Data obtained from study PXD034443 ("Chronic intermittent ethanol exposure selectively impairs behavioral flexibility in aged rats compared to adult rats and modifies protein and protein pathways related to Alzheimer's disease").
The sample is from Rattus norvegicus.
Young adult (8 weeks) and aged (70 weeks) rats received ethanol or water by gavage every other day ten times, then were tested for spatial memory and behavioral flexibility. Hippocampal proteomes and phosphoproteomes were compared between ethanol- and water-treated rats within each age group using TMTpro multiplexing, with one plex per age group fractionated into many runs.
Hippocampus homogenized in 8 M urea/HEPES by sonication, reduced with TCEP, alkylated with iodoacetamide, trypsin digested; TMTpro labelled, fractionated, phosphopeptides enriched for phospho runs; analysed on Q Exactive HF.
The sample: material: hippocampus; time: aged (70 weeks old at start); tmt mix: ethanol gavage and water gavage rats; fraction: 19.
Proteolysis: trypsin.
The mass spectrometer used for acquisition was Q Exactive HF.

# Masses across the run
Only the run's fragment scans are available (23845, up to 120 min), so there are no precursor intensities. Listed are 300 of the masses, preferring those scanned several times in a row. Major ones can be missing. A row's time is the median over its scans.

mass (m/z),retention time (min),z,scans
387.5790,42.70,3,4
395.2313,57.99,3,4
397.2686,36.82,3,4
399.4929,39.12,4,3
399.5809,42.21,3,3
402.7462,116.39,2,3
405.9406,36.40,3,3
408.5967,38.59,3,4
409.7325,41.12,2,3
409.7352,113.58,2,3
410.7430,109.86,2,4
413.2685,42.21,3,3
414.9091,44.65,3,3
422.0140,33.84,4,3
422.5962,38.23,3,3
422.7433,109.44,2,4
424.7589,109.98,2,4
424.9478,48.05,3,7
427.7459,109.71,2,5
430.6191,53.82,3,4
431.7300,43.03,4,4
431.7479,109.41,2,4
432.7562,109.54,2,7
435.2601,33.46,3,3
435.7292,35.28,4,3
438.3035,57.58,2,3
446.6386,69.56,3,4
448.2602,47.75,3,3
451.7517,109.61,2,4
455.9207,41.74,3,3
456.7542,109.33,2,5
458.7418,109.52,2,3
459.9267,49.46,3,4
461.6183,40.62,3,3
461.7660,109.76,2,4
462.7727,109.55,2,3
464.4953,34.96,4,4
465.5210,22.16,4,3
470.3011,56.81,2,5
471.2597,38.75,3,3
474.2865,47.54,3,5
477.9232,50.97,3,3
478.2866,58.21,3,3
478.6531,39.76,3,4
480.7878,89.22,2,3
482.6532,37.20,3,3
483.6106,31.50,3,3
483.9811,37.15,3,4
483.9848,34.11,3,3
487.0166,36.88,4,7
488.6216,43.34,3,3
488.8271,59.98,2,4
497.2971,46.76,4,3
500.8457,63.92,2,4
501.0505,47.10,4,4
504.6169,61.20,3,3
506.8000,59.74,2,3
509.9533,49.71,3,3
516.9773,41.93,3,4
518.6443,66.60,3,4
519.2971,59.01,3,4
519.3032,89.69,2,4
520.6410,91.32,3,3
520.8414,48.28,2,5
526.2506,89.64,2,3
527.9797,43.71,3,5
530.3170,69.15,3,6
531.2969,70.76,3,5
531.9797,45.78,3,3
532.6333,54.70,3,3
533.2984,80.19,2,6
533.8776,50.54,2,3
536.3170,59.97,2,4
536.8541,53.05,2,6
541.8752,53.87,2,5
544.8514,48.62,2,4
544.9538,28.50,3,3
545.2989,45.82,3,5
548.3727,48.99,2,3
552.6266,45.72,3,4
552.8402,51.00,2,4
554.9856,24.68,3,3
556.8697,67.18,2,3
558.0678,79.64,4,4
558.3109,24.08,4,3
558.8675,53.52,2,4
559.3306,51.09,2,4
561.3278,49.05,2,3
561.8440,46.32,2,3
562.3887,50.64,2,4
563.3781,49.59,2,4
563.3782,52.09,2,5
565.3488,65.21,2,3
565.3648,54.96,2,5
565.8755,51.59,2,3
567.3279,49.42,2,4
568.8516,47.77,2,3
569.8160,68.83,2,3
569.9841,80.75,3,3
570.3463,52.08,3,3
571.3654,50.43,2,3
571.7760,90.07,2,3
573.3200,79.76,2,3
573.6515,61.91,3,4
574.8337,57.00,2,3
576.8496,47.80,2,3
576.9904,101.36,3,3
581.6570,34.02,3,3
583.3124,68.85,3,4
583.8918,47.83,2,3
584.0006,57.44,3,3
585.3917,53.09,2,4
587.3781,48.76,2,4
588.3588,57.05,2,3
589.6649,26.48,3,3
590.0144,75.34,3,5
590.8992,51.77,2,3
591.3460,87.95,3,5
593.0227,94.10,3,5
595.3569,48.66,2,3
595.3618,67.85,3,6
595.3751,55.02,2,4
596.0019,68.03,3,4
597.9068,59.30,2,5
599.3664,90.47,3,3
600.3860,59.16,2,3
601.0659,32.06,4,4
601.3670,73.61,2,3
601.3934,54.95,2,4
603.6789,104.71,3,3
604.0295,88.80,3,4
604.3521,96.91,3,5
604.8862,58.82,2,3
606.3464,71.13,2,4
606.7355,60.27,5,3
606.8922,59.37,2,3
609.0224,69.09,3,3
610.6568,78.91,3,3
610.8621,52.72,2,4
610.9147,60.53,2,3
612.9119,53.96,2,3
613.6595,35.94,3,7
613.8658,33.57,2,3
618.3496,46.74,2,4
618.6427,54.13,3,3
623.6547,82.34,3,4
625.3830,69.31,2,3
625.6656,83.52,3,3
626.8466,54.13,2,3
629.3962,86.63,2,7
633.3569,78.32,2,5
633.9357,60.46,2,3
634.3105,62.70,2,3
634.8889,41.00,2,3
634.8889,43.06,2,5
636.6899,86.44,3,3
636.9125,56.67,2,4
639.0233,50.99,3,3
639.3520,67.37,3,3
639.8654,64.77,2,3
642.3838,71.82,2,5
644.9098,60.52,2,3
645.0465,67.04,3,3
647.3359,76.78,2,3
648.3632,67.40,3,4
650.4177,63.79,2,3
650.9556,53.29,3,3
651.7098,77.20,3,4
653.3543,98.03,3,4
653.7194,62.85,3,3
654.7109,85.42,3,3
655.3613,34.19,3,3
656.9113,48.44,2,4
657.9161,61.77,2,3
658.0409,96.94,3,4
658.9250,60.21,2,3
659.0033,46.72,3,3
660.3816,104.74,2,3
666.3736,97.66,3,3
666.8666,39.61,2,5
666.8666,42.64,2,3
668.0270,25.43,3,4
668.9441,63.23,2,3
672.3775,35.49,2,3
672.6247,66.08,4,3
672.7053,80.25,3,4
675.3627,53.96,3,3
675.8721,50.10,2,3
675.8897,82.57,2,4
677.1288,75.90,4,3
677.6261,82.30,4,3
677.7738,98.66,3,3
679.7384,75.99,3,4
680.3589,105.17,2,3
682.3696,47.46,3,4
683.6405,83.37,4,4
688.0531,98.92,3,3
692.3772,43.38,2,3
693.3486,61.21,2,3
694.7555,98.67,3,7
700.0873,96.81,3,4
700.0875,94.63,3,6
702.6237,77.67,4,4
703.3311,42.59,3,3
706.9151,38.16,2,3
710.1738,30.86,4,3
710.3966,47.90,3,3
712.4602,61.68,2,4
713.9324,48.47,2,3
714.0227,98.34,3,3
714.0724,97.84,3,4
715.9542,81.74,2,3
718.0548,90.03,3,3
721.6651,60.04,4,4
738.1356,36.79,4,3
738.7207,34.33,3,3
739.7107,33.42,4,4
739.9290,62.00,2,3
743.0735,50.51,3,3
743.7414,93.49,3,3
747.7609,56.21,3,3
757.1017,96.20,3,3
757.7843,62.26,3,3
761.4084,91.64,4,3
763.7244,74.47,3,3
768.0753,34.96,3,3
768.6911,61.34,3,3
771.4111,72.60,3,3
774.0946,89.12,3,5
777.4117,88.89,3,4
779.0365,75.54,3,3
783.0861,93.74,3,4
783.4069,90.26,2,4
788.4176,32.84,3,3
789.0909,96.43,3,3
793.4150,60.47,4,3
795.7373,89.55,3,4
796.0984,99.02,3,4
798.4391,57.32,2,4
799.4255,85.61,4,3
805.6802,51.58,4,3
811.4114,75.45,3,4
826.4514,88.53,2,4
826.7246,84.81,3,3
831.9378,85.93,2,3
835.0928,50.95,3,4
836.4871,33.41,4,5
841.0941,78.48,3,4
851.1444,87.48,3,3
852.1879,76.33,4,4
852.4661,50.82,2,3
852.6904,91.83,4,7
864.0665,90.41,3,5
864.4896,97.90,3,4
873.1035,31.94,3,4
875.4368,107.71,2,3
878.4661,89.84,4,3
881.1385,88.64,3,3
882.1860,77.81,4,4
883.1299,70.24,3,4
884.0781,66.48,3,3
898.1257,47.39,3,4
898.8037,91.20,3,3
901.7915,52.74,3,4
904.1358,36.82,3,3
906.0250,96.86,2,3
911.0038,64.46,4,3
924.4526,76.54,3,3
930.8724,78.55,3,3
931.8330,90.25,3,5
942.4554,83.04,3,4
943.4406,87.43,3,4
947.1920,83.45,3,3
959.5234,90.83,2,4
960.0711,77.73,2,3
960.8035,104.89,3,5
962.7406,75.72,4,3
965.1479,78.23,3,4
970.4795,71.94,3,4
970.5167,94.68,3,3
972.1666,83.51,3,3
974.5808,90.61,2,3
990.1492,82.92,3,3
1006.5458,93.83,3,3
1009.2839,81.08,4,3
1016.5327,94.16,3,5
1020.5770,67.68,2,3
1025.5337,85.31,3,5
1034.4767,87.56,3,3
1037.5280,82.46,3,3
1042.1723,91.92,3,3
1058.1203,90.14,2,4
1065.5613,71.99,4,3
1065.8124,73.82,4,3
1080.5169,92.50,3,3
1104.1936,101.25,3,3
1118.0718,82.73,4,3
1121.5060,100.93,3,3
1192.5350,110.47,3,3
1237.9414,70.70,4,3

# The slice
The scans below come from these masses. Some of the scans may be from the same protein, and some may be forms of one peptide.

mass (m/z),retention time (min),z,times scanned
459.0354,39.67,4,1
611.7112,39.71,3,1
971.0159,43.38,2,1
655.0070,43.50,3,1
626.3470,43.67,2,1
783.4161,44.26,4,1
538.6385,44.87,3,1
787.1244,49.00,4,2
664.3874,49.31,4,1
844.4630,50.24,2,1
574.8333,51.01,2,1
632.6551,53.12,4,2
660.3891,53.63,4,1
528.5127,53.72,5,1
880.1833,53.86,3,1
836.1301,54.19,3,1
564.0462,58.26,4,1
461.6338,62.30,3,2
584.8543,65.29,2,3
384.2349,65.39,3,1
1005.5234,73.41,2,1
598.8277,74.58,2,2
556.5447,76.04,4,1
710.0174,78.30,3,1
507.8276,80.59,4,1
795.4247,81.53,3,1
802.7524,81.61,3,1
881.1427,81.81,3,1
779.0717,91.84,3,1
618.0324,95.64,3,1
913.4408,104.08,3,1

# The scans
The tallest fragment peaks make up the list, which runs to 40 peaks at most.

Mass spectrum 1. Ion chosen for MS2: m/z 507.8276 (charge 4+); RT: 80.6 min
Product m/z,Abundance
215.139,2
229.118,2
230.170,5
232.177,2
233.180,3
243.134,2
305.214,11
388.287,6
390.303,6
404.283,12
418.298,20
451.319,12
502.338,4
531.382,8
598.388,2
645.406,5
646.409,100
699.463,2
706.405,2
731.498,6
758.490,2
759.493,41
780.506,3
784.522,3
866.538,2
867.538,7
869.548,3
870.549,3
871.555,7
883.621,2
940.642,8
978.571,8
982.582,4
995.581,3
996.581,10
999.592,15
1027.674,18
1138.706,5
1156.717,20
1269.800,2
Peaks accounted for: 451.319 = y1 +K(+304.21), 883.621 = y2 +K(+304.21), 940.642 = y3 +G, 1027.674 = y4 +S, 1156.717 = y5 +E, 1269.800 = y6 +I, 418.298 = b1 +(+304.21)-I, 531.382 = b2 +L, 646.409 = b3 +D, 759.493 = b4 +L, 1138.706 = y5-H2O, 390.303 = a1, 731.498 = a4, 215.139 = internal IE-CO, 229.118 = internal LD, 243.134 = internal IE, 706.405 = internal ESGK(+304.21), 305.214 = cleaved tag
Sequence: (+304.21)-ILDLIESGK(+304.21)K(+304.21)
Match probability: 0.99
Other candidates: none
From: Aldehyde dehydrogenase 1A1 (Aldh1a1, P51647) (or a close relative)

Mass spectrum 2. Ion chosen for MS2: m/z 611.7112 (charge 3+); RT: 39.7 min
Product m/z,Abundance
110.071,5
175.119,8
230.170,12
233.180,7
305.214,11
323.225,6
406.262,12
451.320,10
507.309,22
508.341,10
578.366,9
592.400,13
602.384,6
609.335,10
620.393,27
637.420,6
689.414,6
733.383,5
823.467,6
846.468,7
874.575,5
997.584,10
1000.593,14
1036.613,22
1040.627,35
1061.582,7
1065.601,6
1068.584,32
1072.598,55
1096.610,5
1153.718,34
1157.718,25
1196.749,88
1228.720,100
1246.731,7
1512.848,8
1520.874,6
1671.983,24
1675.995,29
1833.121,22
Peaks accounted for: 175.119 = y1 +R, 733.383 = y7, 846.468 = y8 +I, 1096.610 = y10 +HL, 874.575 = b2 +(+304.21)-K(+304.21)H, 1833.121 = precursor, 110.071 = imm H, 305.214 = cleaved tag
Sequence: (+304.21)-K(+304.21)HLIIGVSSDR
Match probability: 0.90
Other candidates: none
From: ATP synthase F(1) complex subunit gamma, mitochondrial (Atp5f1c, P35435)

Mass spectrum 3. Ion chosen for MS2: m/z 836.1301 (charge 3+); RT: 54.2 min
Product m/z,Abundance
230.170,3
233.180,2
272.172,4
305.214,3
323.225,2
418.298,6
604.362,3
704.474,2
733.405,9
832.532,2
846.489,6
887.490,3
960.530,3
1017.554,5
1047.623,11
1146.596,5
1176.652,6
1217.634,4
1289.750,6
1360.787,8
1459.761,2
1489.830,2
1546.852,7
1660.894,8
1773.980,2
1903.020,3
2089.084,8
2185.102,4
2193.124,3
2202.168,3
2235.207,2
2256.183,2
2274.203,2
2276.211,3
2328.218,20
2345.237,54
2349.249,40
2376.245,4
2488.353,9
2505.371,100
Peaks accounted for: 272.172 = y2 +PR, 704.474 = y3 +K(+304.21), 832.532 = y4 +Q, 1047.623 = y6 +SQ, 1289.750 = y8 +LE, 1360.787 = y9 +A, 1489.830 = y10 +E, 1546.852 = y11 +G, 1660.894 = y12 +N, 1773.980 = y13 +I, 887.490 = y13 2+, 1903.020 = y14 +E, 2089.084 = y16 +GE, 418.298 = b1 +(+304.21)-L, 604.362 = b3 +GE, 733.405 = b4 +E, 846.489 = b5 +I, 960.530 = b6 +N, 1017.554 = b7 +G, 1146.596 = b8 +E, 1217.634 = b9 +A, 1459.761 = b11 +LE, 2235.207 = b15, 305.214 = cleaved tag
Sequence: (+304.21)-LGEEINGEALESQQK(+304.21)PR
Match probability: 0.99
Other candidates: none
From: Exonuclease 3'-5' domain-containing protein 2 (Exd2, B2GUW4)

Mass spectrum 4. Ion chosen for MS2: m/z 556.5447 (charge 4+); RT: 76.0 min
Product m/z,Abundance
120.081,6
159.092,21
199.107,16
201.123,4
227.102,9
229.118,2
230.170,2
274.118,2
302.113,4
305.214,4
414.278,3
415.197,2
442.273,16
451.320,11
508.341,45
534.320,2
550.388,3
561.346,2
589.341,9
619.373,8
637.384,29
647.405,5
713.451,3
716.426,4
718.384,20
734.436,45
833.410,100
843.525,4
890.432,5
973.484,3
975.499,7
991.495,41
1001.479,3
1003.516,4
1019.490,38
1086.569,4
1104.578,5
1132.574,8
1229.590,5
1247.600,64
Peaks accounted for: 451.320 = y1 +K(+304.21), 508.341 = y2 +G, 637.384 = y3 +E, 734.436 = y4 +P, 442.273 = b1 +(+304.21)-H, 589.341 = b2 +F, 718.384 = b3 +E, 833.410 = b4 +D, 1019.490 = b5 +W, 1132.574 = b6 +I, 1247.600 = b7 +D, 619.373 = y3-H2O, 716.426 = y4-H2O, 1001.479 = b5-H2O, 1229.590 = b7-H2O, 414.278 = a1, 561.346 = a2, 991.495 = a5, 1104.578 = a6, 199.107 = internal EP-CO, 201.123 = internal ID-CO, 227.102 = internal EP, 229.118 = internal ID, 274.118 = internal DW-CO, 302.113 = internal DW, 415.197 = internal DWI, 120.081 = imm F, 159.092 = imm W, 305.214 = cleaved tag
Sequence: (+304.21)-HFEDWIDLEPEGK(+304.21)
Match probability: 0.99
Other candidates: none
From: Protein kinase C epsilon type (Prkce, P09216)

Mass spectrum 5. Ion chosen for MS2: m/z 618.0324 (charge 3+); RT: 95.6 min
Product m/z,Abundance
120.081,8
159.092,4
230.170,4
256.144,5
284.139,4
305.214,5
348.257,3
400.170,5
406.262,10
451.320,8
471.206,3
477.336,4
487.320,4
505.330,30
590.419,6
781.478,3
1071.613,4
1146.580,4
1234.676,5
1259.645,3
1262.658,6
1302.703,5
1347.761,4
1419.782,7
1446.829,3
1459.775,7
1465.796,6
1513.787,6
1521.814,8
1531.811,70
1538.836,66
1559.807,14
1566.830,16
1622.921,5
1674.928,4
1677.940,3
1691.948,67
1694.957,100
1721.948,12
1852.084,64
Peaks accounted for: 451.320 = y1 +K(+304.21), 1071.613 = y6, 1234.676 = y7 +Y, 1347.761 = y8 +I, 1446.829 = y9 +V, 406.262 = b1 +(+304.21)-T, 505.330 = b2 +V, 781.478 = b4 +IY, 1302.703 = b8, 487.320 = b2-H2O, 477.336 = a2, 590.419 = a3, 1852.084 = precursor, 159.092 = imm W, 305.214 = cleaved tag
Sequence: (+304.21)-TVIYWLAEVK(+304.21), carrying a sodium ion in place of a proton (+21.982 Da) at an undetermined site
Match probability: 0.90
Other candidates: none
From: Bis(5'-nucleosyl)-tetraphosphatase [asymmetrical] (Nudt2, Q6PEC0)

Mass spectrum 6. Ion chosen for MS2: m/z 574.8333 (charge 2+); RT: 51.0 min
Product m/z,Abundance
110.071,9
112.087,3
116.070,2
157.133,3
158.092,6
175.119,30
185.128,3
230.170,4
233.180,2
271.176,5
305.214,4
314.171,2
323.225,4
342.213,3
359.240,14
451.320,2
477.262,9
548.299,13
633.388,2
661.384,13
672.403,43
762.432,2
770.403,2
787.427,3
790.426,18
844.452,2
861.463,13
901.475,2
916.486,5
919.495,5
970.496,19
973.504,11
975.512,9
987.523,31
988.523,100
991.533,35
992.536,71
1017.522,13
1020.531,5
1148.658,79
Peaks accounted for: 175.119 = y1 +R, 359.240 = y3 +AL, 672.403 = y6 +ALE, 787.427 = y7 +D, 477.262 = b2 +(+304.21)-GD, 548.299 = b3 +A, 661.384 = b4 +L, 790.426 = b5 +E, 861.463 = b6 +A, 158.092 = y1-NH3, 271.176 = y2-NH3, 342.213 = y3-NH3, 770.403 = y7-NH3, 633.388 = a4, 762.432 = a5, 1148.658 = precursor, 314.171 = internal ALE, 112.087 = imm R-NH3, 305.214 = cleaved tag
Sequence: (+304.21)-GDALEALR
Match probability: 0.99
Other candidates: none
From: Ubiquitin-associated domain-containing protein 2 (Ubac2, F7FKE7)

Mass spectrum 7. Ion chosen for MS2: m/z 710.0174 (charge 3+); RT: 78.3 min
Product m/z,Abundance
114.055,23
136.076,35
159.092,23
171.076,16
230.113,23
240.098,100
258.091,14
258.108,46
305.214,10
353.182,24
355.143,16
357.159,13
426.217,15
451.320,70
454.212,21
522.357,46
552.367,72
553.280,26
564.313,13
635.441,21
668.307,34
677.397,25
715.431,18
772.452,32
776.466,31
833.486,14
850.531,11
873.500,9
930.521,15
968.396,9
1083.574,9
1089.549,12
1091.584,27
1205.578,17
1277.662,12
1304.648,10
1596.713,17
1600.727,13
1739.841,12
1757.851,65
Peaks accounted for: 451.320 = y1 +K(+304.21), 552.367 = y2 +T, 715.431 = y3 +Y, 772.452 = y4 +G, 873.500 = y5 +T, 930.521 = y6 +G, 1205.578 = y8 +DC(+57.02), 1304.648 = y9 +V, 1757.851 = y13, 114.055 = b1 +(+42.01)-A, 171.076 = b2 +G, 258.108 = b3 +S, 1739.841 = y13-H2O, 240.098 = b3-H2O, 353.182 = b4-H2O, 230.113 = a3, 258.091 = internal PC(+57.02), 355.143 = internal PPC(+57.02), 357.159 = internal PC(+57.02)V, 454.212 = internal PPC(+57.02)V, 553.280 = internal PPC(+57.02)VV, 668.307 = internal PPC(+57.02)VVD, 136.076 = imm Y, 305.214 = cleaved tag
Sequence: (+42.01)-AGSLPPC(+57.02)VVDC(+57.02)GTGYTK(+304.21)
Match probability: 0.99
Other candidates: none
From: a variant or close relative of Actin-related protein 3 (Actr3, Q4V7C7)

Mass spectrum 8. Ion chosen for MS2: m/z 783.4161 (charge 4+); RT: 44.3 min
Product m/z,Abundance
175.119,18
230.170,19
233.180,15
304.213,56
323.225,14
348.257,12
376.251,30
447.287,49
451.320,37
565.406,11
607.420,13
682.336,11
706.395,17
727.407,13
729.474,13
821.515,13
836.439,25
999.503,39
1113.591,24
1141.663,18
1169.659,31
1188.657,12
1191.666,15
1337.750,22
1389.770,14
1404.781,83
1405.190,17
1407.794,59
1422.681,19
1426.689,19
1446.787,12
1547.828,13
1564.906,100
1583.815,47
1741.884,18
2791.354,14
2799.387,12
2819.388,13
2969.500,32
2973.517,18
Peaks accounted for: 175.119 = y1 +R, 607.420 = y2 +K(+304.21), 304.213 = y2 2+, 821.515 = y4 +VD, 1191.666 = y8, 1389.770 = y10 +PT, 1446.787 = y11 +G, 1547.828 = y12 +T, 1169.659 = b8, 1337.750 = b10 +PA, 1583.815 = b12 +MD, 1741.884 = b14 +TG, 727.407 = b4-NH3, 1141.663 = a8
Sequence: (+304.21)-EGPRPLSQPAMDTGPTGPTDVDK(+304.21)R
Match probability: 0.90
Other candidates: none
From: RCG51505, isoform CRA_a (Palm3, A6IYB5)

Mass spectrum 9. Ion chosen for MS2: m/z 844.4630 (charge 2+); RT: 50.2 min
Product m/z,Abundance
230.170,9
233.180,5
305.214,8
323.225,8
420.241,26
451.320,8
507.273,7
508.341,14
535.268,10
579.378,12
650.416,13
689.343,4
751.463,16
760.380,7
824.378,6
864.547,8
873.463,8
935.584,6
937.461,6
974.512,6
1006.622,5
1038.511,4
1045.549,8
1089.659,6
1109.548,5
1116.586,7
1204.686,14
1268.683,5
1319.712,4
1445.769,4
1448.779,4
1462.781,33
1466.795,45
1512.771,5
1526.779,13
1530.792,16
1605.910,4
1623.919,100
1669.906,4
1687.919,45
Peaks accounted for: 451.320 = y1 +K(+304.21), 508.341 = y2 +G, 579.378 = y3 +A, 650.416 = y4 +A, 751.463 = y5 +T, 864.547 = y6 +L, 935.584 = y7 +A, 1006.622 = y8 +A, 1268.683 = y10 +DM(+15.99), 420.241 = b1 +(+304.21)-N(+0.98), 535.268 = b2 +D, 824.378 = b5 +M(+15.99)AA, 937.461 = b6 +L, 1038.511 = b7 +T, 1109.548 = b8 +A, 1089.659 = y9-CH4SO, 1204.686 = y10-CH4SO, 689.343 = b4-CH4SO, 760.380 = b5-CH4SO, 873.463 = b6-CH4SO, 974.512 = b7-CH4SO, 1045.549 = b8-CH4SO, 1116.586 = b9-CH4SO, 507.273 = a2, 1687.919 = precursor, 305.214 = cleaved tag
Sequence: (+304.21)-N(+0.98)DM(+15.99)AALTAAGK(+304.21)
Match probability: 0.99
Other candidates: none
From: ATP synthase F(1) complex subunit gamma, mitochondrial (Atp5f1c, P35435)

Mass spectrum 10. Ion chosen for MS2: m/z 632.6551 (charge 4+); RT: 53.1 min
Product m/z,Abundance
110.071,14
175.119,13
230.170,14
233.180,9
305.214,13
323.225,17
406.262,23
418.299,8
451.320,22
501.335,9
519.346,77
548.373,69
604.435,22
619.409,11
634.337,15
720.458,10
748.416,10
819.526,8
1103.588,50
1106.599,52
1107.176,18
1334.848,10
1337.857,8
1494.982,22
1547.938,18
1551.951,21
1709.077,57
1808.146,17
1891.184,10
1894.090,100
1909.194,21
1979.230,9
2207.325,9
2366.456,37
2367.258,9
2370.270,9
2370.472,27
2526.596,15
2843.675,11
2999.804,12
Peaks accounted for: 451.320 = y1 +K(+304.21), 548.373 = y2 +P, 619.409 = y3 +A, 720.458 = y4 +T, 819.526 = y5 +V, 418.299 = b1 +(+304.21)-L, 1494.982 = b5, 1709.077 = b7 +VD, 1808.146 = b8 +V, 1909.194 = b9 +T, 1891.184 = b9-H2O, 305.214 = cleaved tag
Sequence: (+304.21)-LK(+304.21)K(+304.21)PDVDVTAPK(+304.21)
Match probability: 0.99
Other candidates: none
From: AHNAK nucleoprotein (Ahnak, A0ABK0LFP9)

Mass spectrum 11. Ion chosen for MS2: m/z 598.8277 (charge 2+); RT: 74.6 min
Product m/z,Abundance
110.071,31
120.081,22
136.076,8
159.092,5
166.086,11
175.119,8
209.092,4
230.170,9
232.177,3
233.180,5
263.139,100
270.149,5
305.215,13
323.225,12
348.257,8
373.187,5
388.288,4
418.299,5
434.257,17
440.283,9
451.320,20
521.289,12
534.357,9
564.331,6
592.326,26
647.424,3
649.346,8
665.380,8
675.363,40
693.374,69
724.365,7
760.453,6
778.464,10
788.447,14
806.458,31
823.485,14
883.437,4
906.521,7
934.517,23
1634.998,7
Peaks accounted for: 166.086 = y1 +F, 263.139 = y2 +P, 434.257 = b1 +(+304.21)-E, 521.289 = b2 +S, 592.326 = b3 +A, 693.374 = b4 +T, 806.458 = b5 +L, 934.517 = b6 +Q, 373.187 = y3-H2O, 675.363 = b4-H2O, 788.447 = b5-H2O, 564.331 = a3, 665.380 = a4, 778.464 = a5, 906.521 = a6, 120.081 = imm F, 305.215 = cleaved tag
Sequence: (+304.21)-ESATLQPF
Match probability: 0.99
Other candidates: none
From: Ubiquitin carboxyl-terminal hydrolase 10 (Usp10, Q3KR59)

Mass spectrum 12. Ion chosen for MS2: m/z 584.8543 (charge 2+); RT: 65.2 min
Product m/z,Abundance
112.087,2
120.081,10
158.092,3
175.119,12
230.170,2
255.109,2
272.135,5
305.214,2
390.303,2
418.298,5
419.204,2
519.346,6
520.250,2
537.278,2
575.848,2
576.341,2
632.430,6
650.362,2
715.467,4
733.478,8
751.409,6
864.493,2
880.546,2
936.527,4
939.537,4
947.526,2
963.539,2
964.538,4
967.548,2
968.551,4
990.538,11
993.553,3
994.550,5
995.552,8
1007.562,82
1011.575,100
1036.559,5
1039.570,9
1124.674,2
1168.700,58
Peaks accounted for: 175.119 = y1 +R, 537.278 = y4 +TFN, 650.362 = y5 +L, 751.409 = y6 +T, 418.298 = b1 +(+304.21)-L, 519.346 = b2 +T, 632.430 = b3 +L, 733.478 = b4 +T, 880.546 = b5 +F, 158.092 = y1-NH3, 272.135 = y2-NH3, 419.204 = y3-NH3, 520.250 = y4-NH3, 715.467 = b4-H2O, 390.303 = a1, 575.848 = precursor-H2O 2+, 576.341 = precursor-NH3 2+, 1168.700 = precursor, 112.087 = imm R-NH3, 120.081 = imm F, 305.214 = cleaved tag
Sequence: (+304.21)-LTLTFNR
Match probability: 0.99
Other candidates: none
From: ATP synthase F(1) complex subunit gamma, mitochondrial (Atp5f1c, P35435)

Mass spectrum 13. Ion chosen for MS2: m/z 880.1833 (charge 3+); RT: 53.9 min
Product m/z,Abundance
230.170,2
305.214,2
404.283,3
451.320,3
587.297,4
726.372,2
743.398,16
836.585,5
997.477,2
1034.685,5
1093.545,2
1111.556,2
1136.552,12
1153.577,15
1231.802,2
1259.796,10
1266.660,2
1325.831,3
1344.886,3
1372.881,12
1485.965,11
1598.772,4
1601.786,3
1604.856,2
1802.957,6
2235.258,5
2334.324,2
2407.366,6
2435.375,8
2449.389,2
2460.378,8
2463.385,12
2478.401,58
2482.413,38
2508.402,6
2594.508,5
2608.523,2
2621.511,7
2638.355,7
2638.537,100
Peaks accounted for: 587.297 = y5, 743.398 = y6 +R, 1153.577 = y10, 1266.660 = y11 +L, 1604.856 = y14 +PQL, 1802.957 = y16 +PT, 2235.258 = y17 +K(+304.21), 404.283 = b1 +(+304.21)-V, 836.585 = b2 +K(+304.21), 1034.685 = b4 +PT, 1259.796 = b6 +PQ, 1372.881 = b7 +L, 1485.965 = b8 +L, 726.372 = y6-NH3, 1136.552 = y10-NH3, 1231.802 = a6, 1344.886 = a7, 2638.537 = precursor, 305.214 = cleaved tag
Sequence: (+304.21)-VK(+304.21)PTPQLLPPTDRPMSPR
Match probability: 0.90
Other candidates: none
From: Caskin-1 (Caskin1, Q8VHK2)

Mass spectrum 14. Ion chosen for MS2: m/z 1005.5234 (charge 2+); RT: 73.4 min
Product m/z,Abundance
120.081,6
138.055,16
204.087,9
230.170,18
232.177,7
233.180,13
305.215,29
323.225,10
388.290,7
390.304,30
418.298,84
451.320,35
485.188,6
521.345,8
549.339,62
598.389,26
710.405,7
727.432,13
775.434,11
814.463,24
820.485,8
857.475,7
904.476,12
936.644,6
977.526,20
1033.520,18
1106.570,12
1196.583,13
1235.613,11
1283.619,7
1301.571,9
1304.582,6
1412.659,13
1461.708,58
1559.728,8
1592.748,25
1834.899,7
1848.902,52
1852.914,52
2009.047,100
Peaks accounted for: 451.320 = y1 +K(+304.21), 598.389 = y2 +F, 727.432 = y3 +E, 814.463 = y4 +S, 977.526 = y5 +Y, 1106.570 = y6 +E, 1235.613 = y7 +E, 1461.708 = y9 +PE, 1592.748 = y10 +M, 418.298 = b1 +(+304.21)-I, 549.339 = b2 +M, 775.434 = b4 +PE, 904.476 = b5 +E, 1033.520 = b6 +E, 1196.583 = b7 +Y, 1283.619 = b8 +S, 1412.659 = b9 +E, 1559.728 = b10 +F, 710.405 = y3-NH3, 390.304 = a1, 521.345 = a2, 485.188 = internal PEEE, 120.081 = imm F, 305.215 = cleaved tag
Sequence: (+304.21)-IMPEEEYSEFK(+304.21)
Match probability: 0.99
Other candidates: none
From: Ras GTPase-activating protein 1 (Rasa1, P50904)

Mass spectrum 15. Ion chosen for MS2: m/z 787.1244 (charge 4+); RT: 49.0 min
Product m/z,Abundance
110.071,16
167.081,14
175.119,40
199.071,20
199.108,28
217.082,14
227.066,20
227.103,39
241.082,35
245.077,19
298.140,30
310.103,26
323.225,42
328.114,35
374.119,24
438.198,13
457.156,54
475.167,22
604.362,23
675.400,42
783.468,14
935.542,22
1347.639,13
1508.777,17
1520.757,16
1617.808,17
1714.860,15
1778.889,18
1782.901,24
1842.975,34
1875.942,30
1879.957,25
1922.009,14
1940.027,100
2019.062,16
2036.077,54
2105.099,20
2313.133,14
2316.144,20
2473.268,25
Peaks accounted for: nothing assigned
Sequence: unidentified

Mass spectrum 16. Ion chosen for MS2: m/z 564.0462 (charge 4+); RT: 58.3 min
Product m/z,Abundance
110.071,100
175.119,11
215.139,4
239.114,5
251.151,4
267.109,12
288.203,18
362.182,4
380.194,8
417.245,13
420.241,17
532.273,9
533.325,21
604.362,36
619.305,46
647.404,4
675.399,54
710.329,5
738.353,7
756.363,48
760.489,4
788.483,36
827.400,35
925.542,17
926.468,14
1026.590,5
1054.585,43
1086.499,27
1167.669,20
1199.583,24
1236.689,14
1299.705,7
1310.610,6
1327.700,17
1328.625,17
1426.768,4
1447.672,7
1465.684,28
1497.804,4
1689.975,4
Peaks accounted for: 175.119 = y1 +R, 288.203 = y2 +L, 417.245 = y3 +E, 532.273 = y4 +D, 619.305 = y5 +S, 756.363 = y6 +H, 827.400 = y7 +A, 926.468 = y8 +V, 1086.499 = y9 +C(+57.02), 1199.583 = y10 +I, 1328.625 = y11 +E, 1465.684 = y12 +H, 420.241 = b1 +(+304.21)-D, 533.325 = b2 +L, 604.362 = b3 +A, 675.399 = b4 +A, 788.483 = b5 +L, 925.542 = b6 +H, 1054.585 = b7 +E, 1167.669 = b8 +I, 1327.700 = b9 +C(+57.02), 1426.768 = b10 +V, 1497.804 = b11 +A, 738.353 = y6-H2O, 1310.610 = y11-H2O, 1447.672 = y12-H2O, 647.404 = a4, 760.489 = a5, 1026.590 = a7, 1299.705 = a9, 239.114 = internal HE-CO, 251.151 = internal LH, 267.109 = internal HE, 362.182 = internal LHE-H2O, 380.194 = internal LHE, 110.071 = imm H
Sequence: (+304.21)-DLAALHEIC(+57.02)VAHSDELR
Match probability: 0.99
Other candidates: none
From: Ras GTPase-activating protein 1 (Rasa1, P50904)

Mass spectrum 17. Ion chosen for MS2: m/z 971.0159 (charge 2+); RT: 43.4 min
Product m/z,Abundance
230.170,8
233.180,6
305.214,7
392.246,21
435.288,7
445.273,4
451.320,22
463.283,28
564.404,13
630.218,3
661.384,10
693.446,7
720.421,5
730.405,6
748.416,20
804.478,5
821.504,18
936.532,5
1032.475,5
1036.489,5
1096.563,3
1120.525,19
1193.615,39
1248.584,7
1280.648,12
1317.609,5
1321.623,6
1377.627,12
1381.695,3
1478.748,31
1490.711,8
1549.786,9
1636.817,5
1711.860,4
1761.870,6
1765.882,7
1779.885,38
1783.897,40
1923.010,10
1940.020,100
Peaks accounted for: 451.320 = y1 +K(+304.21), 564.404 = y2 +L, 693.446 = y3 +E, 821.504 = y4 +Q, 936.532 = y5 +D, 1096.563 = y6 +C(+57.02), 1193.615 = y7 +P, 1280.648 = y8 +S, 1381.695 = y9 +T, 1478.748 = y10 +P, 1549.786 = y11 +A, 392.246 = b1 +(+304.21)-S, 463.283 = b2 +A, 661.384 = b4 +PT, 748.416 = b5 +S, 1120.525 = b8 +PC(+57.02)D, 1248.584 = b9 +Q, 1377.627 = b10 +E, 1490.711 = b11 +L, 804.478 = y4-NH3, 445.273 = b2-H2O, 730.405 = b5-H2O, 435.288 = a2, 720.421 = a5, 630.218 = internal PC(+57.02)DQE, 305.214 = cleaved tag
Sequence: (+304.21)-SAPTSPC(+57.02)DQELK(+304.21)
Match probability: 0.99
Other candidates: none
From: Protein kinase C epsilon type (Prkce, P09216)

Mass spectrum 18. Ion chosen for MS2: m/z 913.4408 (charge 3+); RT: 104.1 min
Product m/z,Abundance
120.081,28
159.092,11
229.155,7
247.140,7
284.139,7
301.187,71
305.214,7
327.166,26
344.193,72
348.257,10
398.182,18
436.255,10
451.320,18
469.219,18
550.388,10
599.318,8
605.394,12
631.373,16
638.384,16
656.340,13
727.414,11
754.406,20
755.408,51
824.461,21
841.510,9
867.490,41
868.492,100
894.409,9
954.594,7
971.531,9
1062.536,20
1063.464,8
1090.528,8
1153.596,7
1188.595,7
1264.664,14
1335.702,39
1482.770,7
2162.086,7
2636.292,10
Peaks accounted for: 1063.464 = y8, 638.384 = b3 +(+304.21)-YAV, 824.461 = b4 +W, 971.531 = b5 +F, 120.081 = imm F, 159.092 = imm W, 305.214 = cleaved tag
Sequence: (+304.21)-YAVWFGGSMLASTPEFFQVC(+57.02)H
Match probability: 0.60
Other candidates: none
From: a variant or close relative of Actin-related protein 3 (Actr3, Q4V7C7), if the peptide is right

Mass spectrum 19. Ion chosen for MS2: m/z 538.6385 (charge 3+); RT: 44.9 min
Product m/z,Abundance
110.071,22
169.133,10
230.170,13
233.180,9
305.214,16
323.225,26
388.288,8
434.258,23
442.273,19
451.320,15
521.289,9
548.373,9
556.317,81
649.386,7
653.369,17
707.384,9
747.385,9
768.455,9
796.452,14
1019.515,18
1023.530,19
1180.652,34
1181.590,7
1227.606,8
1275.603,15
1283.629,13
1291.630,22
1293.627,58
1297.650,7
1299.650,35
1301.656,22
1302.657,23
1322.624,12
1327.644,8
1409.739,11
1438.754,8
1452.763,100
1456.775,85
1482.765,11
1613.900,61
Peaks accounted for: nothing assigned
Sequence: no confident match

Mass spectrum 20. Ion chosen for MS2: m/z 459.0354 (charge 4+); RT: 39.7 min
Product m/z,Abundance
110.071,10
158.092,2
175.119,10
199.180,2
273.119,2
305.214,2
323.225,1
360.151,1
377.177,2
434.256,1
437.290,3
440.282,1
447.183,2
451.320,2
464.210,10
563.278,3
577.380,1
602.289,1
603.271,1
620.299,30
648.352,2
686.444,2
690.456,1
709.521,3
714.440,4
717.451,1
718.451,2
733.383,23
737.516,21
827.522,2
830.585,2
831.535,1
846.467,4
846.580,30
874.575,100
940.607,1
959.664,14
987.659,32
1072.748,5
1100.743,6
The same neutral mass as scan 2, at another charge and at about the same time. Recurring here: that scan's b2, y1, y7 and y8.
Peaks accounted for: 175.119 = y1 +R, 377.177 = y3 +SD, 464.210 = y4 +S, 563.278 = y5 +V, 620.299 = y6 +G, 733.383 = y7 +I, 846.467 = y8 +I, 737.516 = b1 +(+304.21)-K(+304.21), 874.575 = b2 +H, 987.659 = b3 +L, 1100.743 = b4 +I, 158.092 = y1-NH3, 273.119 = y2-NH3, 360.151 = y3-NH3, 447.183 = y4-NH3, 602.289 = y6-H2O, 603.271 = y6-NH3, 709.521 = a1, 846.580 = a2, 959.664 = a3, 1072.748 = a4, 110.071 = imm H, 305.214 = cleaved tag
Sequence: (+304.21)-K(+304.21)HLIIGVSSDR
Match probability: 0.99
Other candidates: none
From: ATP synthase F(1) complex subunit gamma, mitochondrial (Atp5f1c, P35435)

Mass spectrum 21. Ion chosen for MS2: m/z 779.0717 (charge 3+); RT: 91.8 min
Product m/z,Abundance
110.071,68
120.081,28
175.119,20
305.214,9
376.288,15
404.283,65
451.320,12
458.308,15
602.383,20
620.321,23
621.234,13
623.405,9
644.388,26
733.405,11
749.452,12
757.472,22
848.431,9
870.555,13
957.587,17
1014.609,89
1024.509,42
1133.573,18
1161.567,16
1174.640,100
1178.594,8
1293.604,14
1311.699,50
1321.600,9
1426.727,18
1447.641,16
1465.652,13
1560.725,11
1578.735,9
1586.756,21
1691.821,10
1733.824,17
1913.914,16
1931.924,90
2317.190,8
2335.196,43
Peaks accounted for: 175.119 = y1 +R, 458.308 = y4 +GLL, 644.388 = y5 +W, 757.472 = y6 +L, 870.555 = y7 +L, 957.587 = y8 +S, 1014.609 = y9 +G, 1174.640 = y10 +C(+57.02), 1311.699 = y11 +H, 1426.727 = y12 +D, 1586.756 = y13 +C(+57.02), 1733.824 = y14 +F, 1931.924 = y16 +PT, 404.283 = b1 +(+304.21)-V, 602.383 = b3 +PT, 749.452 = b4 +F, 1024.509 = b6 +C(+57.02)D, 1161.567 = b7 +H, 1321.600 = b8 +C(+57.02), 1465.652 = b10 +GS, 1578.735 = b11 +L, 1691.821 = b12 +L, 1913.914 = y16-H2O, 1447.641 = b10-H2O, 1560.725 = b11-H2O, 376.288 = a1, 1133.573 = a7, 1293.604 = a8, 2335.196 = precursor, 621.234 = internal PTFC(+57.02)D, 110.071 = imm H, 120.081 = imm F, 305.214 = cleaved tag
Sequence: (+304.21)-VPTFC(+57.02)DHC(+57.02)GSLLWGLLR
Match probability: 0.99
Other candidates: none
From: Protein kinase C epsilon type (Prkce, P09216)

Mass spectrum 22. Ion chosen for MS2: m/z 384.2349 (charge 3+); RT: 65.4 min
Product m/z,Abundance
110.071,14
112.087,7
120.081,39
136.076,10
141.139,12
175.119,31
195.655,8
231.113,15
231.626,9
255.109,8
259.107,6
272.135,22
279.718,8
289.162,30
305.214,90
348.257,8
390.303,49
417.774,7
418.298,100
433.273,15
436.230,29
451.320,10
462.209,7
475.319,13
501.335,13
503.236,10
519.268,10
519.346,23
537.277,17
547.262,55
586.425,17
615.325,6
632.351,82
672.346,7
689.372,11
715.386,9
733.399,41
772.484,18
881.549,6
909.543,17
Compared with scan 12, the neutral mass is about 18.01 Da lighter. The peaks in common include scan 12's b1, b2 and y1. Moved by the same mass: that scan's y4 to 519.268, y5 to 632.351, y6 to 733.399.
Peaks accounted for: 175.119 = y1 +R, 289.162 = y2 +N, 436.230 = y3 +F, 519.268 = y4 +T(-18.01), 632.351 = y5 +L, 733.399 = y6 +T, 418.298 = b1 +(+304.21)-L, 519.346 = b2 +T, 272.135 = y2-NH3, 615.325 = y5-NH3, 715.386 = y6-H2O, 501.335 = b2-H2O, 390.303 = a1, 231.113 = internal T(-18.01)F, 112.087 = imm R-NH3, 120.081 = imm F, 305.214 = cleaved tag
Sequence: (+304.21)-LTLT(-18.01)FNR
Match probability: 0.60
Other candidates: none
From: ATP synthase F(1) complex subunit gamma, mitochondrial (Atp5f1c, P35435), if the peptide is right

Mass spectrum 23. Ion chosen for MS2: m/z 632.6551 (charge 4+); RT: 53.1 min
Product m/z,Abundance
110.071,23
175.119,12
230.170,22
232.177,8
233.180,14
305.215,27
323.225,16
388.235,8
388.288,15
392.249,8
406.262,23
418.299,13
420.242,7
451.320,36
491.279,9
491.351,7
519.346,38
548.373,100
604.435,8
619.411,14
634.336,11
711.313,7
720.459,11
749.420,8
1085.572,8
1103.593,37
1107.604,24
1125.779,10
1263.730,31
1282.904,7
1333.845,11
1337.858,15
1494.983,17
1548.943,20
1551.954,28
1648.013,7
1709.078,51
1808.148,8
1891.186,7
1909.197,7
Same precursor as scan 10 and at about the same time. The peaks in common include that scan's b5, b7, b8, b9, y1, y2, y3 and y4.
Peaks accounted for: 451.320 = y1 +K(+304.21), 548.373 = y2 +P, 619.411 = y3 +A, 720.459 = y4 +T, 418.299 = b1 +(+304.21)-L, 1282.904 = b3 +K(+304.21)K(+304.21), 1494.983 = b5 +PD, 1709.078 = b7 +VD, 1808.148 = b8 +V, 1909.197 = b9 +T, 1891.186 = b9-H2O, 305.215 = cleaved tag
Sequence: (+304.21)-LK(+304.21)K(+304.21)PDVDVTAPK(+304.21)
Match probability: 0.99
Other candidates: none
From: AHNAK nucleoprotein (Ahnak, A0ABK0LFP9)

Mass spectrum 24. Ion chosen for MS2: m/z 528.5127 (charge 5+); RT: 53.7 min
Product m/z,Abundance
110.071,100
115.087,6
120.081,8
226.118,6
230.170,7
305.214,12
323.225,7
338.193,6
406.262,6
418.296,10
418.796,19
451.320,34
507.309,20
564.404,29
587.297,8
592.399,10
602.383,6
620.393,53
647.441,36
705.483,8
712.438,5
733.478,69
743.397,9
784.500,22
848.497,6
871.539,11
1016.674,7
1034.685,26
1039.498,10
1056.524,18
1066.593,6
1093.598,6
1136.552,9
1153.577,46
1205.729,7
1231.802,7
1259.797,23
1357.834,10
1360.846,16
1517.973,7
The same neutral mass as scan 13, at another charge and at about the same time. Shared peaks include scan 13's b4, b6, y5, y6 and y10.
Peaks accounted for: 587.297 = y5, 743.397 = y6 +R, 1056.524 = y9 +PTD, 1153.577 = y10 +P, 418.796 = b2 2+ +(+304.21)-VK(+304.21), 1034.685 = b4 +PT, 1259.797 = b6 +PQ, 1039.498 = y9-NH3, 1136.552 = y10-NH3, 1016.674 = b4-H2O, 1231.802 = a6, 305.214 = cleaved tag
Sequence: (+304.21)-VK(+304.21)PTPQLLPPTDRPMSPR
Match probability: 0.90
Other candidates: none
From: Caskin-1 (Caskin1, Q8VHK2)

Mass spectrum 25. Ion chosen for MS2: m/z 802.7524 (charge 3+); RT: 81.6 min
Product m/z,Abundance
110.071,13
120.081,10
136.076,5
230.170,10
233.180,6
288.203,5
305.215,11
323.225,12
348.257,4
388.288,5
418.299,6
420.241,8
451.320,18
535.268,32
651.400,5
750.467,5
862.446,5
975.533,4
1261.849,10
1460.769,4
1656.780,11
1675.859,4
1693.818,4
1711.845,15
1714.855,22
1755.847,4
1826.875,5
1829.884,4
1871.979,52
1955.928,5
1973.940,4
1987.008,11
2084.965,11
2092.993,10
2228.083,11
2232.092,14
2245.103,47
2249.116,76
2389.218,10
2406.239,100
Peaks accounted for: 451.320 = y1 +K(+304.21), 651.400 = y3 +AE, 750.467 = y4 +V, 1460.769 = y10, 1675.859 = y12 +TN, 1871.979 = y14 +PV, 1987.008 = y15 +D, 420.241 = b1 +(+304.21)-D, 535.268 = b2 +D, 1656.780 = b12, 1755.847 = b13 +V, 1826.875 = b14 +A, 1955.928 = b15 +E, 2406.239 = precursor, 120.081 = imm F, 305.215 = cleaved tag
Sequence: (+304.21)-DDPVTNLNNAFEVAEK(+304.21) plus a sodium ion in place of a proton (+21.982 Da), site not determined
Match probability: 0.90
Other candidates: none
From: Alpha-actinin-4 (Actn4, Q9QXQ0)

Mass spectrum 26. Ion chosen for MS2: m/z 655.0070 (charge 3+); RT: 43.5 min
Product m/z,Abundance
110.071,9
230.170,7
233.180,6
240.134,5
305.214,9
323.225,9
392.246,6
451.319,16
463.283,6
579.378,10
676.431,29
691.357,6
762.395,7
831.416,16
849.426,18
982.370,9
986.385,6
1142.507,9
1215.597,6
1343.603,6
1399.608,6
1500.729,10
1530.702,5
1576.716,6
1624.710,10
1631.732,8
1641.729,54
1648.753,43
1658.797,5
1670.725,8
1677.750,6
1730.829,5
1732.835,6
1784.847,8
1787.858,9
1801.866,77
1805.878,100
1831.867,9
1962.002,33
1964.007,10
Peaks accounted for: 451.319 = y1 +K(+304.21), 1215.597 = y7, 1500.729 = y10 +PTS, 392.246 = b1 +(+304.21)-S, 463.283 = b2 +A, 1142.507 = b8, 1399.608 = b10 +QE, 305.214 = cleaved tag
Sequence: (+304.21)-SAPTSPC(+57.02)DQELK(+304.21) and a sodium ion in place of a proton (+21.982 Da), position not fixed by the fragments
Match probability: 0.40
Other candidates: none
From: Protein kinase C epsilon type (Prkce, P09216), if the peptide is right

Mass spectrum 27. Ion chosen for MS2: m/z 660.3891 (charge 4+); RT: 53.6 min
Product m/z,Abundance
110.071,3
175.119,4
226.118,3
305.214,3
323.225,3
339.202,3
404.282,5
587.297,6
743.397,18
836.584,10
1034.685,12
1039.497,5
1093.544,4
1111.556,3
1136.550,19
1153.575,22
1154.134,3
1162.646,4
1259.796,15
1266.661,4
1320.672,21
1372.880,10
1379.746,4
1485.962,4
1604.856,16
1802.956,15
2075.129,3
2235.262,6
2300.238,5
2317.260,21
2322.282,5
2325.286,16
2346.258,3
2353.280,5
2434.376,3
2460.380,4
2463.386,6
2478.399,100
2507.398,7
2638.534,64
The same neutral mass as scan 24, at another charge and at about the same time. Shared peaks include scan 24's b4, b6, y5, y6 and y10.
Peaks accounted for: 175.119 = y1 +R, 587.297 = y5, 743.397 = y6 +R, 1153.575 = y10, 1266.661 = y11 +L, 1379.746 = y12 +L, 1604.856 = y14 +PQ, 1802.956 = y16 +PT, 2235.262 = y17 +K(+304.21), 404.282 = b1 +(+304.21)-V, 836.584 = b2 +K(+304.21), 1034.685 = b4 +PT, 1259.796 = b6 +PQ, 1372.880 = b7 +L, 1485.962 = b8 +L, 1039.497 = y9-NH3, 1136.550 = y10-NH3, 2638.534 = precursor, 339.202 = internal PQL, 305.214 = cleaved tag
Sequence: (+304.21)-VK(+304.21)PTPQLLPPTDRPMSPR
Match probability: 0.99
Other candidates: none
From: Caskin-1 (Caskin1, Q8VHK2)

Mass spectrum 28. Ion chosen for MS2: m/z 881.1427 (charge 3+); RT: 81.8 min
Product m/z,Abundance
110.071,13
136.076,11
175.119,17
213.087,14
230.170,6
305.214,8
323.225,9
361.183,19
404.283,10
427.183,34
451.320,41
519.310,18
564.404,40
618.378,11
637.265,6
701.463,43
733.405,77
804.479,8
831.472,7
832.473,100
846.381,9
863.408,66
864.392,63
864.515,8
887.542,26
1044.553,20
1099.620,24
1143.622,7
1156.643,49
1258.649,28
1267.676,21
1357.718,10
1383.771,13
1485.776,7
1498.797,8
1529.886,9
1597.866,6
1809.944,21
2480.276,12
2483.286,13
Peaks accounted for: 451.320 = y1 +K(+304.21), 564.404 = y2 +L, 701.463 = y3 +H, 887.542 = y4 +W, 1099.620 = y6 +PD, 1156.643 = y7 +G, 1383.771 = y9 +VQ, 1498.797 = y10 +D, 1597.866 = y11 +V, 1809.944 = y13 +PD, 404.283 = b1 +(+304.21)-V, 519.310 = b2 +D, 618.378 = b3 +V, 733.405 = b4 +D, 832.473 = b5 +V, 1044.553 = b7 +PD, 1143.622 = b8 +V, 1258.649 = b9 +D, 1357.718 = b10 +V, 1485.776 = b11 +Q, 1267.676 = y8-NH3, 804.479 = a5, 213.087 = internal PD, 427.183 = internal DVPD, 110.071 = imm H, 305.214 = cleaved tag
Sequence: (+304.21)-VDVDVPDVDVQGPDWHLK(+304.21)
Match probability: 0.99
Other candidates: none
From: AHNAK nucleoprotein (Ahnak, A0ABK0LFP9)

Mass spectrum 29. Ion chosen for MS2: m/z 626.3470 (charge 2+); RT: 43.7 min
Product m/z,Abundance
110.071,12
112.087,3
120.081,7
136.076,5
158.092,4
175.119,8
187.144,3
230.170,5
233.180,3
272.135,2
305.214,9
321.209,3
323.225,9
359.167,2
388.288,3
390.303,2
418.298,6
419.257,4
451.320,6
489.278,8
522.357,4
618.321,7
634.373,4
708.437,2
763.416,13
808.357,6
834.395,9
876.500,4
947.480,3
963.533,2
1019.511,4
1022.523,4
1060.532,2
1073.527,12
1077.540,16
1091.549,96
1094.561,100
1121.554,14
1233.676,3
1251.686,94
Peaks accounted for: 175.119 = y1 +R, 489.278 = y5, 618.321 = y6 +E, 834.395 = y8 +SE, 418.298 = b1 +(+304.21)-L, 634.373 = b3 +SE, 763.416 = b4 +E, 876.500 = b5 +L, 963.533 = b6 +S, 158.092 = y1-NH3, 272.135 = y3-NH3, 359.167 = y4-NH3, 390.303 = a1, 1251.686 = precursor, 112.087 = imm R-NH3, 305.214 = cleaved tag
Sequence: (+304.21)-LSEELSGGR
Match probability: 0.90
Other candidates: none
From: Actin-related protein 3 (Actr3, Q4V7C7)

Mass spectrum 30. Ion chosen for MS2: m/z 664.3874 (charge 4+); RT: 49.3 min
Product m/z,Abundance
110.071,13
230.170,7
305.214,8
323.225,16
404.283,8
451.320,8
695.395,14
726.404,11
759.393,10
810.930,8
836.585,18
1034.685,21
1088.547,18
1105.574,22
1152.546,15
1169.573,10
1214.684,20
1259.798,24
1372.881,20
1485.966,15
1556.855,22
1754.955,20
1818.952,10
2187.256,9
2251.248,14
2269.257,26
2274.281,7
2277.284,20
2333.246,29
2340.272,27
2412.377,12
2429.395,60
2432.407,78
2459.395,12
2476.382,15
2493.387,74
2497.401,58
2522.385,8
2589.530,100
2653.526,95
Compared with scan 13, this peptide measures about 15.99 Da heavier. The peaks in common include scan 13's b1, b2, b4, b6, b7 and b8. Moved by the same mass: scan 13's y6 to 759.393, y10 to 1169.573, y16 to 1818.952, y17 to 2251.248.
Peaks accounted for: 759.393 = y6, 1169.573 = y10, 810.930 = y14 2+, 1818.952 = y16 +PT, 2251.248 = y17 +K(+304.21), 404.283 = b1 +(+304.21)-V, 836.585 = b2 +K(+304.21), 1034.685 = b4 +PT, 1259.798 = b6 +PQ, 1372.881 = b7 +L, 1485.966 = b8 +L, 695.395 = y6-CH4SO, 1105.574 = y10-CH4SO, 1152.546 = y10-NH3, 1556.855 = y14-CH4SO, 1754.955 = y16-CH4SO, 2187.256 = y17-CH4SO, 305.214 = cleaved tag
Sequence: (+304.21)-VK(+304.21)PTPQLLPPTDRPM(+15.99)SPR
Match probability: 0.90
Other candidates: none
From: Caskin-1 (Caskin1, Q8VHK2)

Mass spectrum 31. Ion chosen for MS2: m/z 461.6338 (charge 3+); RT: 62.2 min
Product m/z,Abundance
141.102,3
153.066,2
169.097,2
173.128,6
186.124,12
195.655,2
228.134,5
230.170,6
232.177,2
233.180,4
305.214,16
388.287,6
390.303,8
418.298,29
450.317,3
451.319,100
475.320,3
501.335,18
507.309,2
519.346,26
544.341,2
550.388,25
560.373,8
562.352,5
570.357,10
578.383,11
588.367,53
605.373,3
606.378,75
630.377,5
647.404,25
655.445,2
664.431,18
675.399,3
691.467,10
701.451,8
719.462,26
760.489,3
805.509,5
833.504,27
Peaks accounted for: 451.319 = y1 +K(+304.21), 550.388 = y2 +V, 664.431 = y3 +N, 418.298 = b1 +(+304.21)-L, 519.346 = b2 +T, 606.378 = b3 +S, 719.462 = b4 +L, 833.504 = b5 +N, 647.404 = y3-NH3, 760.489 = y4-NH3, 501.335 = b2-H2O, 588.367 = b3-H2O, 701.451 = b4-H2O, 390.303 = a1, 578.383 = a3, 691.467 = a4, 805.509 = a5, 228.134 = internal LN, 305.214 = cleaved tag
Sequence: (+304.21)-LTSLNVK(+304.21)
Match probability: 0.99
Other candidates: none
From: Caskin-1 (Caskin1, Q8VHK2) (or a close relative)

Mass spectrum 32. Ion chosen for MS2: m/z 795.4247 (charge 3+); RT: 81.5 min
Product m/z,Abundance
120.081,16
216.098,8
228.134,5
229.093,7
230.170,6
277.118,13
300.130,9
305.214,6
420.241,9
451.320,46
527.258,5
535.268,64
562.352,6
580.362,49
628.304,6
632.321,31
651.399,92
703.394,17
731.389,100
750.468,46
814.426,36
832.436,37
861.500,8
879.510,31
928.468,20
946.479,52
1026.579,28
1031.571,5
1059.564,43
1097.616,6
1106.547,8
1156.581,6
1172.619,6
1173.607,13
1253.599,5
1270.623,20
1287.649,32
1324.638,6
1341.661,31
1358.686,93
Relative to scan 25, this peptide measures about 21.98 Da lighter. Recurring here: that scan's b1, b2, y1, y3 and y4.
Peaks accounted for: 451.320 = y1 +K(+304.21), 580.362 = y2 +E, 651.399 = y3 +A, 750.468 = y4 +V, 879.510 = y5 +E, 1026.579 = y6 +F, 1097.616 = y7 +A, 420.241 = b1 +(+304.21)-D, 535.268 = b2 +D, 632.321 = b3 +P, 731.389 = b4 +V, 832.436 = b5 +T, 946.479 = b6 +N, 1059.564 = b7 +L, 1173.607 = b8 +N, 1287.649 = b9 +N, 1358.686 = b10 +A, 562.352 = y2-H2O, 861.500 = y5-H2O, 814.426 = b5-H2O, 928.468 = b6-H2O, 1156.581 = b8-NH3, 1270.623 = b9-NH3, 1341.661 = b10-NH3, 703.394 = a4, 1031.571 = a7, 216.098 = internal TN, 228.134 = internal NL, 229.093 = internal NN, 277.118 = internal FE, 300.130 = internal NNA, 120.081 = imm F, 305.214 = cleaved tag
Sequence: (+304.21)-DDPVTNLNNAFEVAEK(+304.21)
Match probability: 0.99
Other candidates: none
From: Alpha-actinin-4 (Actn4, Q9QXQ0)

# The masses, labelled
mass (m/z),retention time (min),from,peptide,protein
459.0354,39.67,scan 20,(+304.21)-K(+304.21)HLIIGVSSDR,Atp5f1c
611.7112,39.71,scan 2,(+304.21)-K(+304.21)HLIIGVSSDR,Atp5f1c
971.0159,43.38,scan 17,(+304.21)-SAPTSPC(+57.02)DQELK(+304.21),Prkce
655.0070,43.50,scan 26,"(+304.21)-SAPTSPC(+57.02)DQELK(+304.21) plus a sodium ion in place of a proton (+21.982 Da), site not determined (only a guess)","Prkce, if the peptide is right"
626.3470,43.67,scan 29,(+304.21)-LSEELSGGR,Actr3
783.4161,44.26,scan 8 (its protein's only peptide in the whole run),(+304.21)-EGPRPLSQPAMDTGPTGPTDVDK(+304.21)R,Palm3 (rests on one peptide)
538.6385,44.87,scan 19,unlabelled,-
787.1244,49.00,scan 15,unlabelled,-
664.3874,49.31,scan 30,(+304.21)-VK(+304.21)PTPQLLPPTDRPM(+15.99)SPR,Caskin1
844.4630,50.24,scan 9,(+304.21)-N(+0.98)DM(+15.99)AALTAAGK(+304.21),Atp5f1c
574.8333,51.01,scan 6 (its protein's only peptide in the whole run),(+304.21)-GDALEALR,Ubac2 (rests on one peptide)
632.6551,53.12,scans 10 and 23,(+304.21)-LK(+304.21)K(+304.21)PDVDVTAPK(+304.21),Ahnak
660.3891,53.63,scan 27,(+304.21)-VK(+304.21)PTPQLLPPTDRPMSPR,Caskin1
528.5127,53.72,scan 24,(+304.21)-VK(+304.21)PTPQLLPPTDRPMSPR,Caskin1
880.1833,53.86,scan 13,(+304.21)-VK(+304.21)PTPQLLPPTDRPMSPR,Caskin1
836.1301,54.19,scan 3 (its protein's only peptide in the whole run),(+304.21)-LGEEINGEALESQQK(+304.21)PR,Exd2 (rests on one peptide)
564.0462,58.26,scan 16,(+304.21)-DLAALHEIC(+57.02)VAHSDELR,Rasa1
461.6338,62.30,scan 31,(+304.21)-LTSLNVK(+304.21),Caskin1 (or a close relative)
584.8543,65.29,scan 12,(+304.21)-LTLTFNR,Atp5f1c
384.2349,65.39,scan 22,(+304.21)-LTLT(-18.01)FNR (uncertain),"Atp5f1c, if the peptide is right"
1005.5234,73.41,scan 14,(+304.21)-IMPEEEYSEFK(+304.21),Rasa1
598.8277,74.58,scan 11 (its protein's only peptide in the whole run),(+304.21)-ESATLQPF,Usp10 (rests on one peptide)
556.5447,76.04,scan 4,(+304.21)-HFEDWIDLEPEGK(+304.21),Prkce
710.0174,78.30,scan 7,(+42.01)-AGSLPPC(+57.02)VVDC(+57.02)GTGYTK(+304.21),a variant or close relative of Actr3
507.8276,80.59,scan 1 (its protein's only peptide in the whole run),(+304.21)-ILDLIESGK(+304.21)K(+304.21),Aldh1a1 (or a close relative) (rests on one peptide)
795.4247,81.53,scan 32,(+304.21)-DDPVTNLNNAFEVAEK(+304.21),Actn4
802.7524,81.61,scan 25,"(+304.21)-DDPVTNLNNAFEVAEK(+304.21) plus a sodium ion in place of a proton (+21.982 Da), site not determined",Actn4
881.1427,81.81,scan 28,(+304.21)-VDVDVPDVDVQGPDWHLK(+304.21),Ahnak
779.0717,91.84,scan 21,(+304.21)-VPTFC(+57.02)DHC(+57.02)GSLLWGLLR,Prkce
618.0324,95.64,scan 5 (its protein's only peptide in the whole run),(+304.21)-TVIYWLAEVK(+304.21) with a sodium ion in place of a proton (+21.982 Da); the site is not settled,Nudt2 (rests on one peptide)
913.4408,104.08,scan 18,(+304.21)-YAVWFGGSMLASTPEFFQVC(+57.02)H (uncertain),"a variant or close relative of Actr3, if the peptide is right"

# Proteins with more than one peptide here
- Scans 2, 9, 12 and 20: 3 peptides of ATP synthase F(1) complex subunit gamma, mitochondrial (Atp5f1c, P35435). These scans cover residues 65-75, 91-101 and 246-252 of its 273 residues. Scan 22 may belong here too.
- Scans 4, 17 and 21: 3 peptides of Protein kinase C epsilon type (Prkce, P09216). These scans cover residues 112-124, 252-268 and 346-357 of its 737 residues. Scan 26 may belong here too.
- Scans 7 and 29: 2 peptides of Actin-related protein 3 (Actr3, Q4V7C7) or of its close relatives. Scan 18 may belong here too.
- Scans 10, 23 and 28: 2 peptides of AHNAK nucleoprotein (Ahnak, A0ABK0LFP9). These scans cover residues 2439-2456 and 2808-2819 of its 5678 residues.
- Scans 13, 24, 27, 30 and 31: 2 peptides of Caskin-1 (Caskin1, Q8VHK2). These scans cover residues 298-304 and 805-822 of its 1430 residues. 1 of the peptides could also come from a close relative.
- Scans 14 and 16: 2 peptides of Ras GTPase-activating protein 1 (Rasa1, P50904). These scans cover residues 708-718 and 985-1001 of its 1038 residues.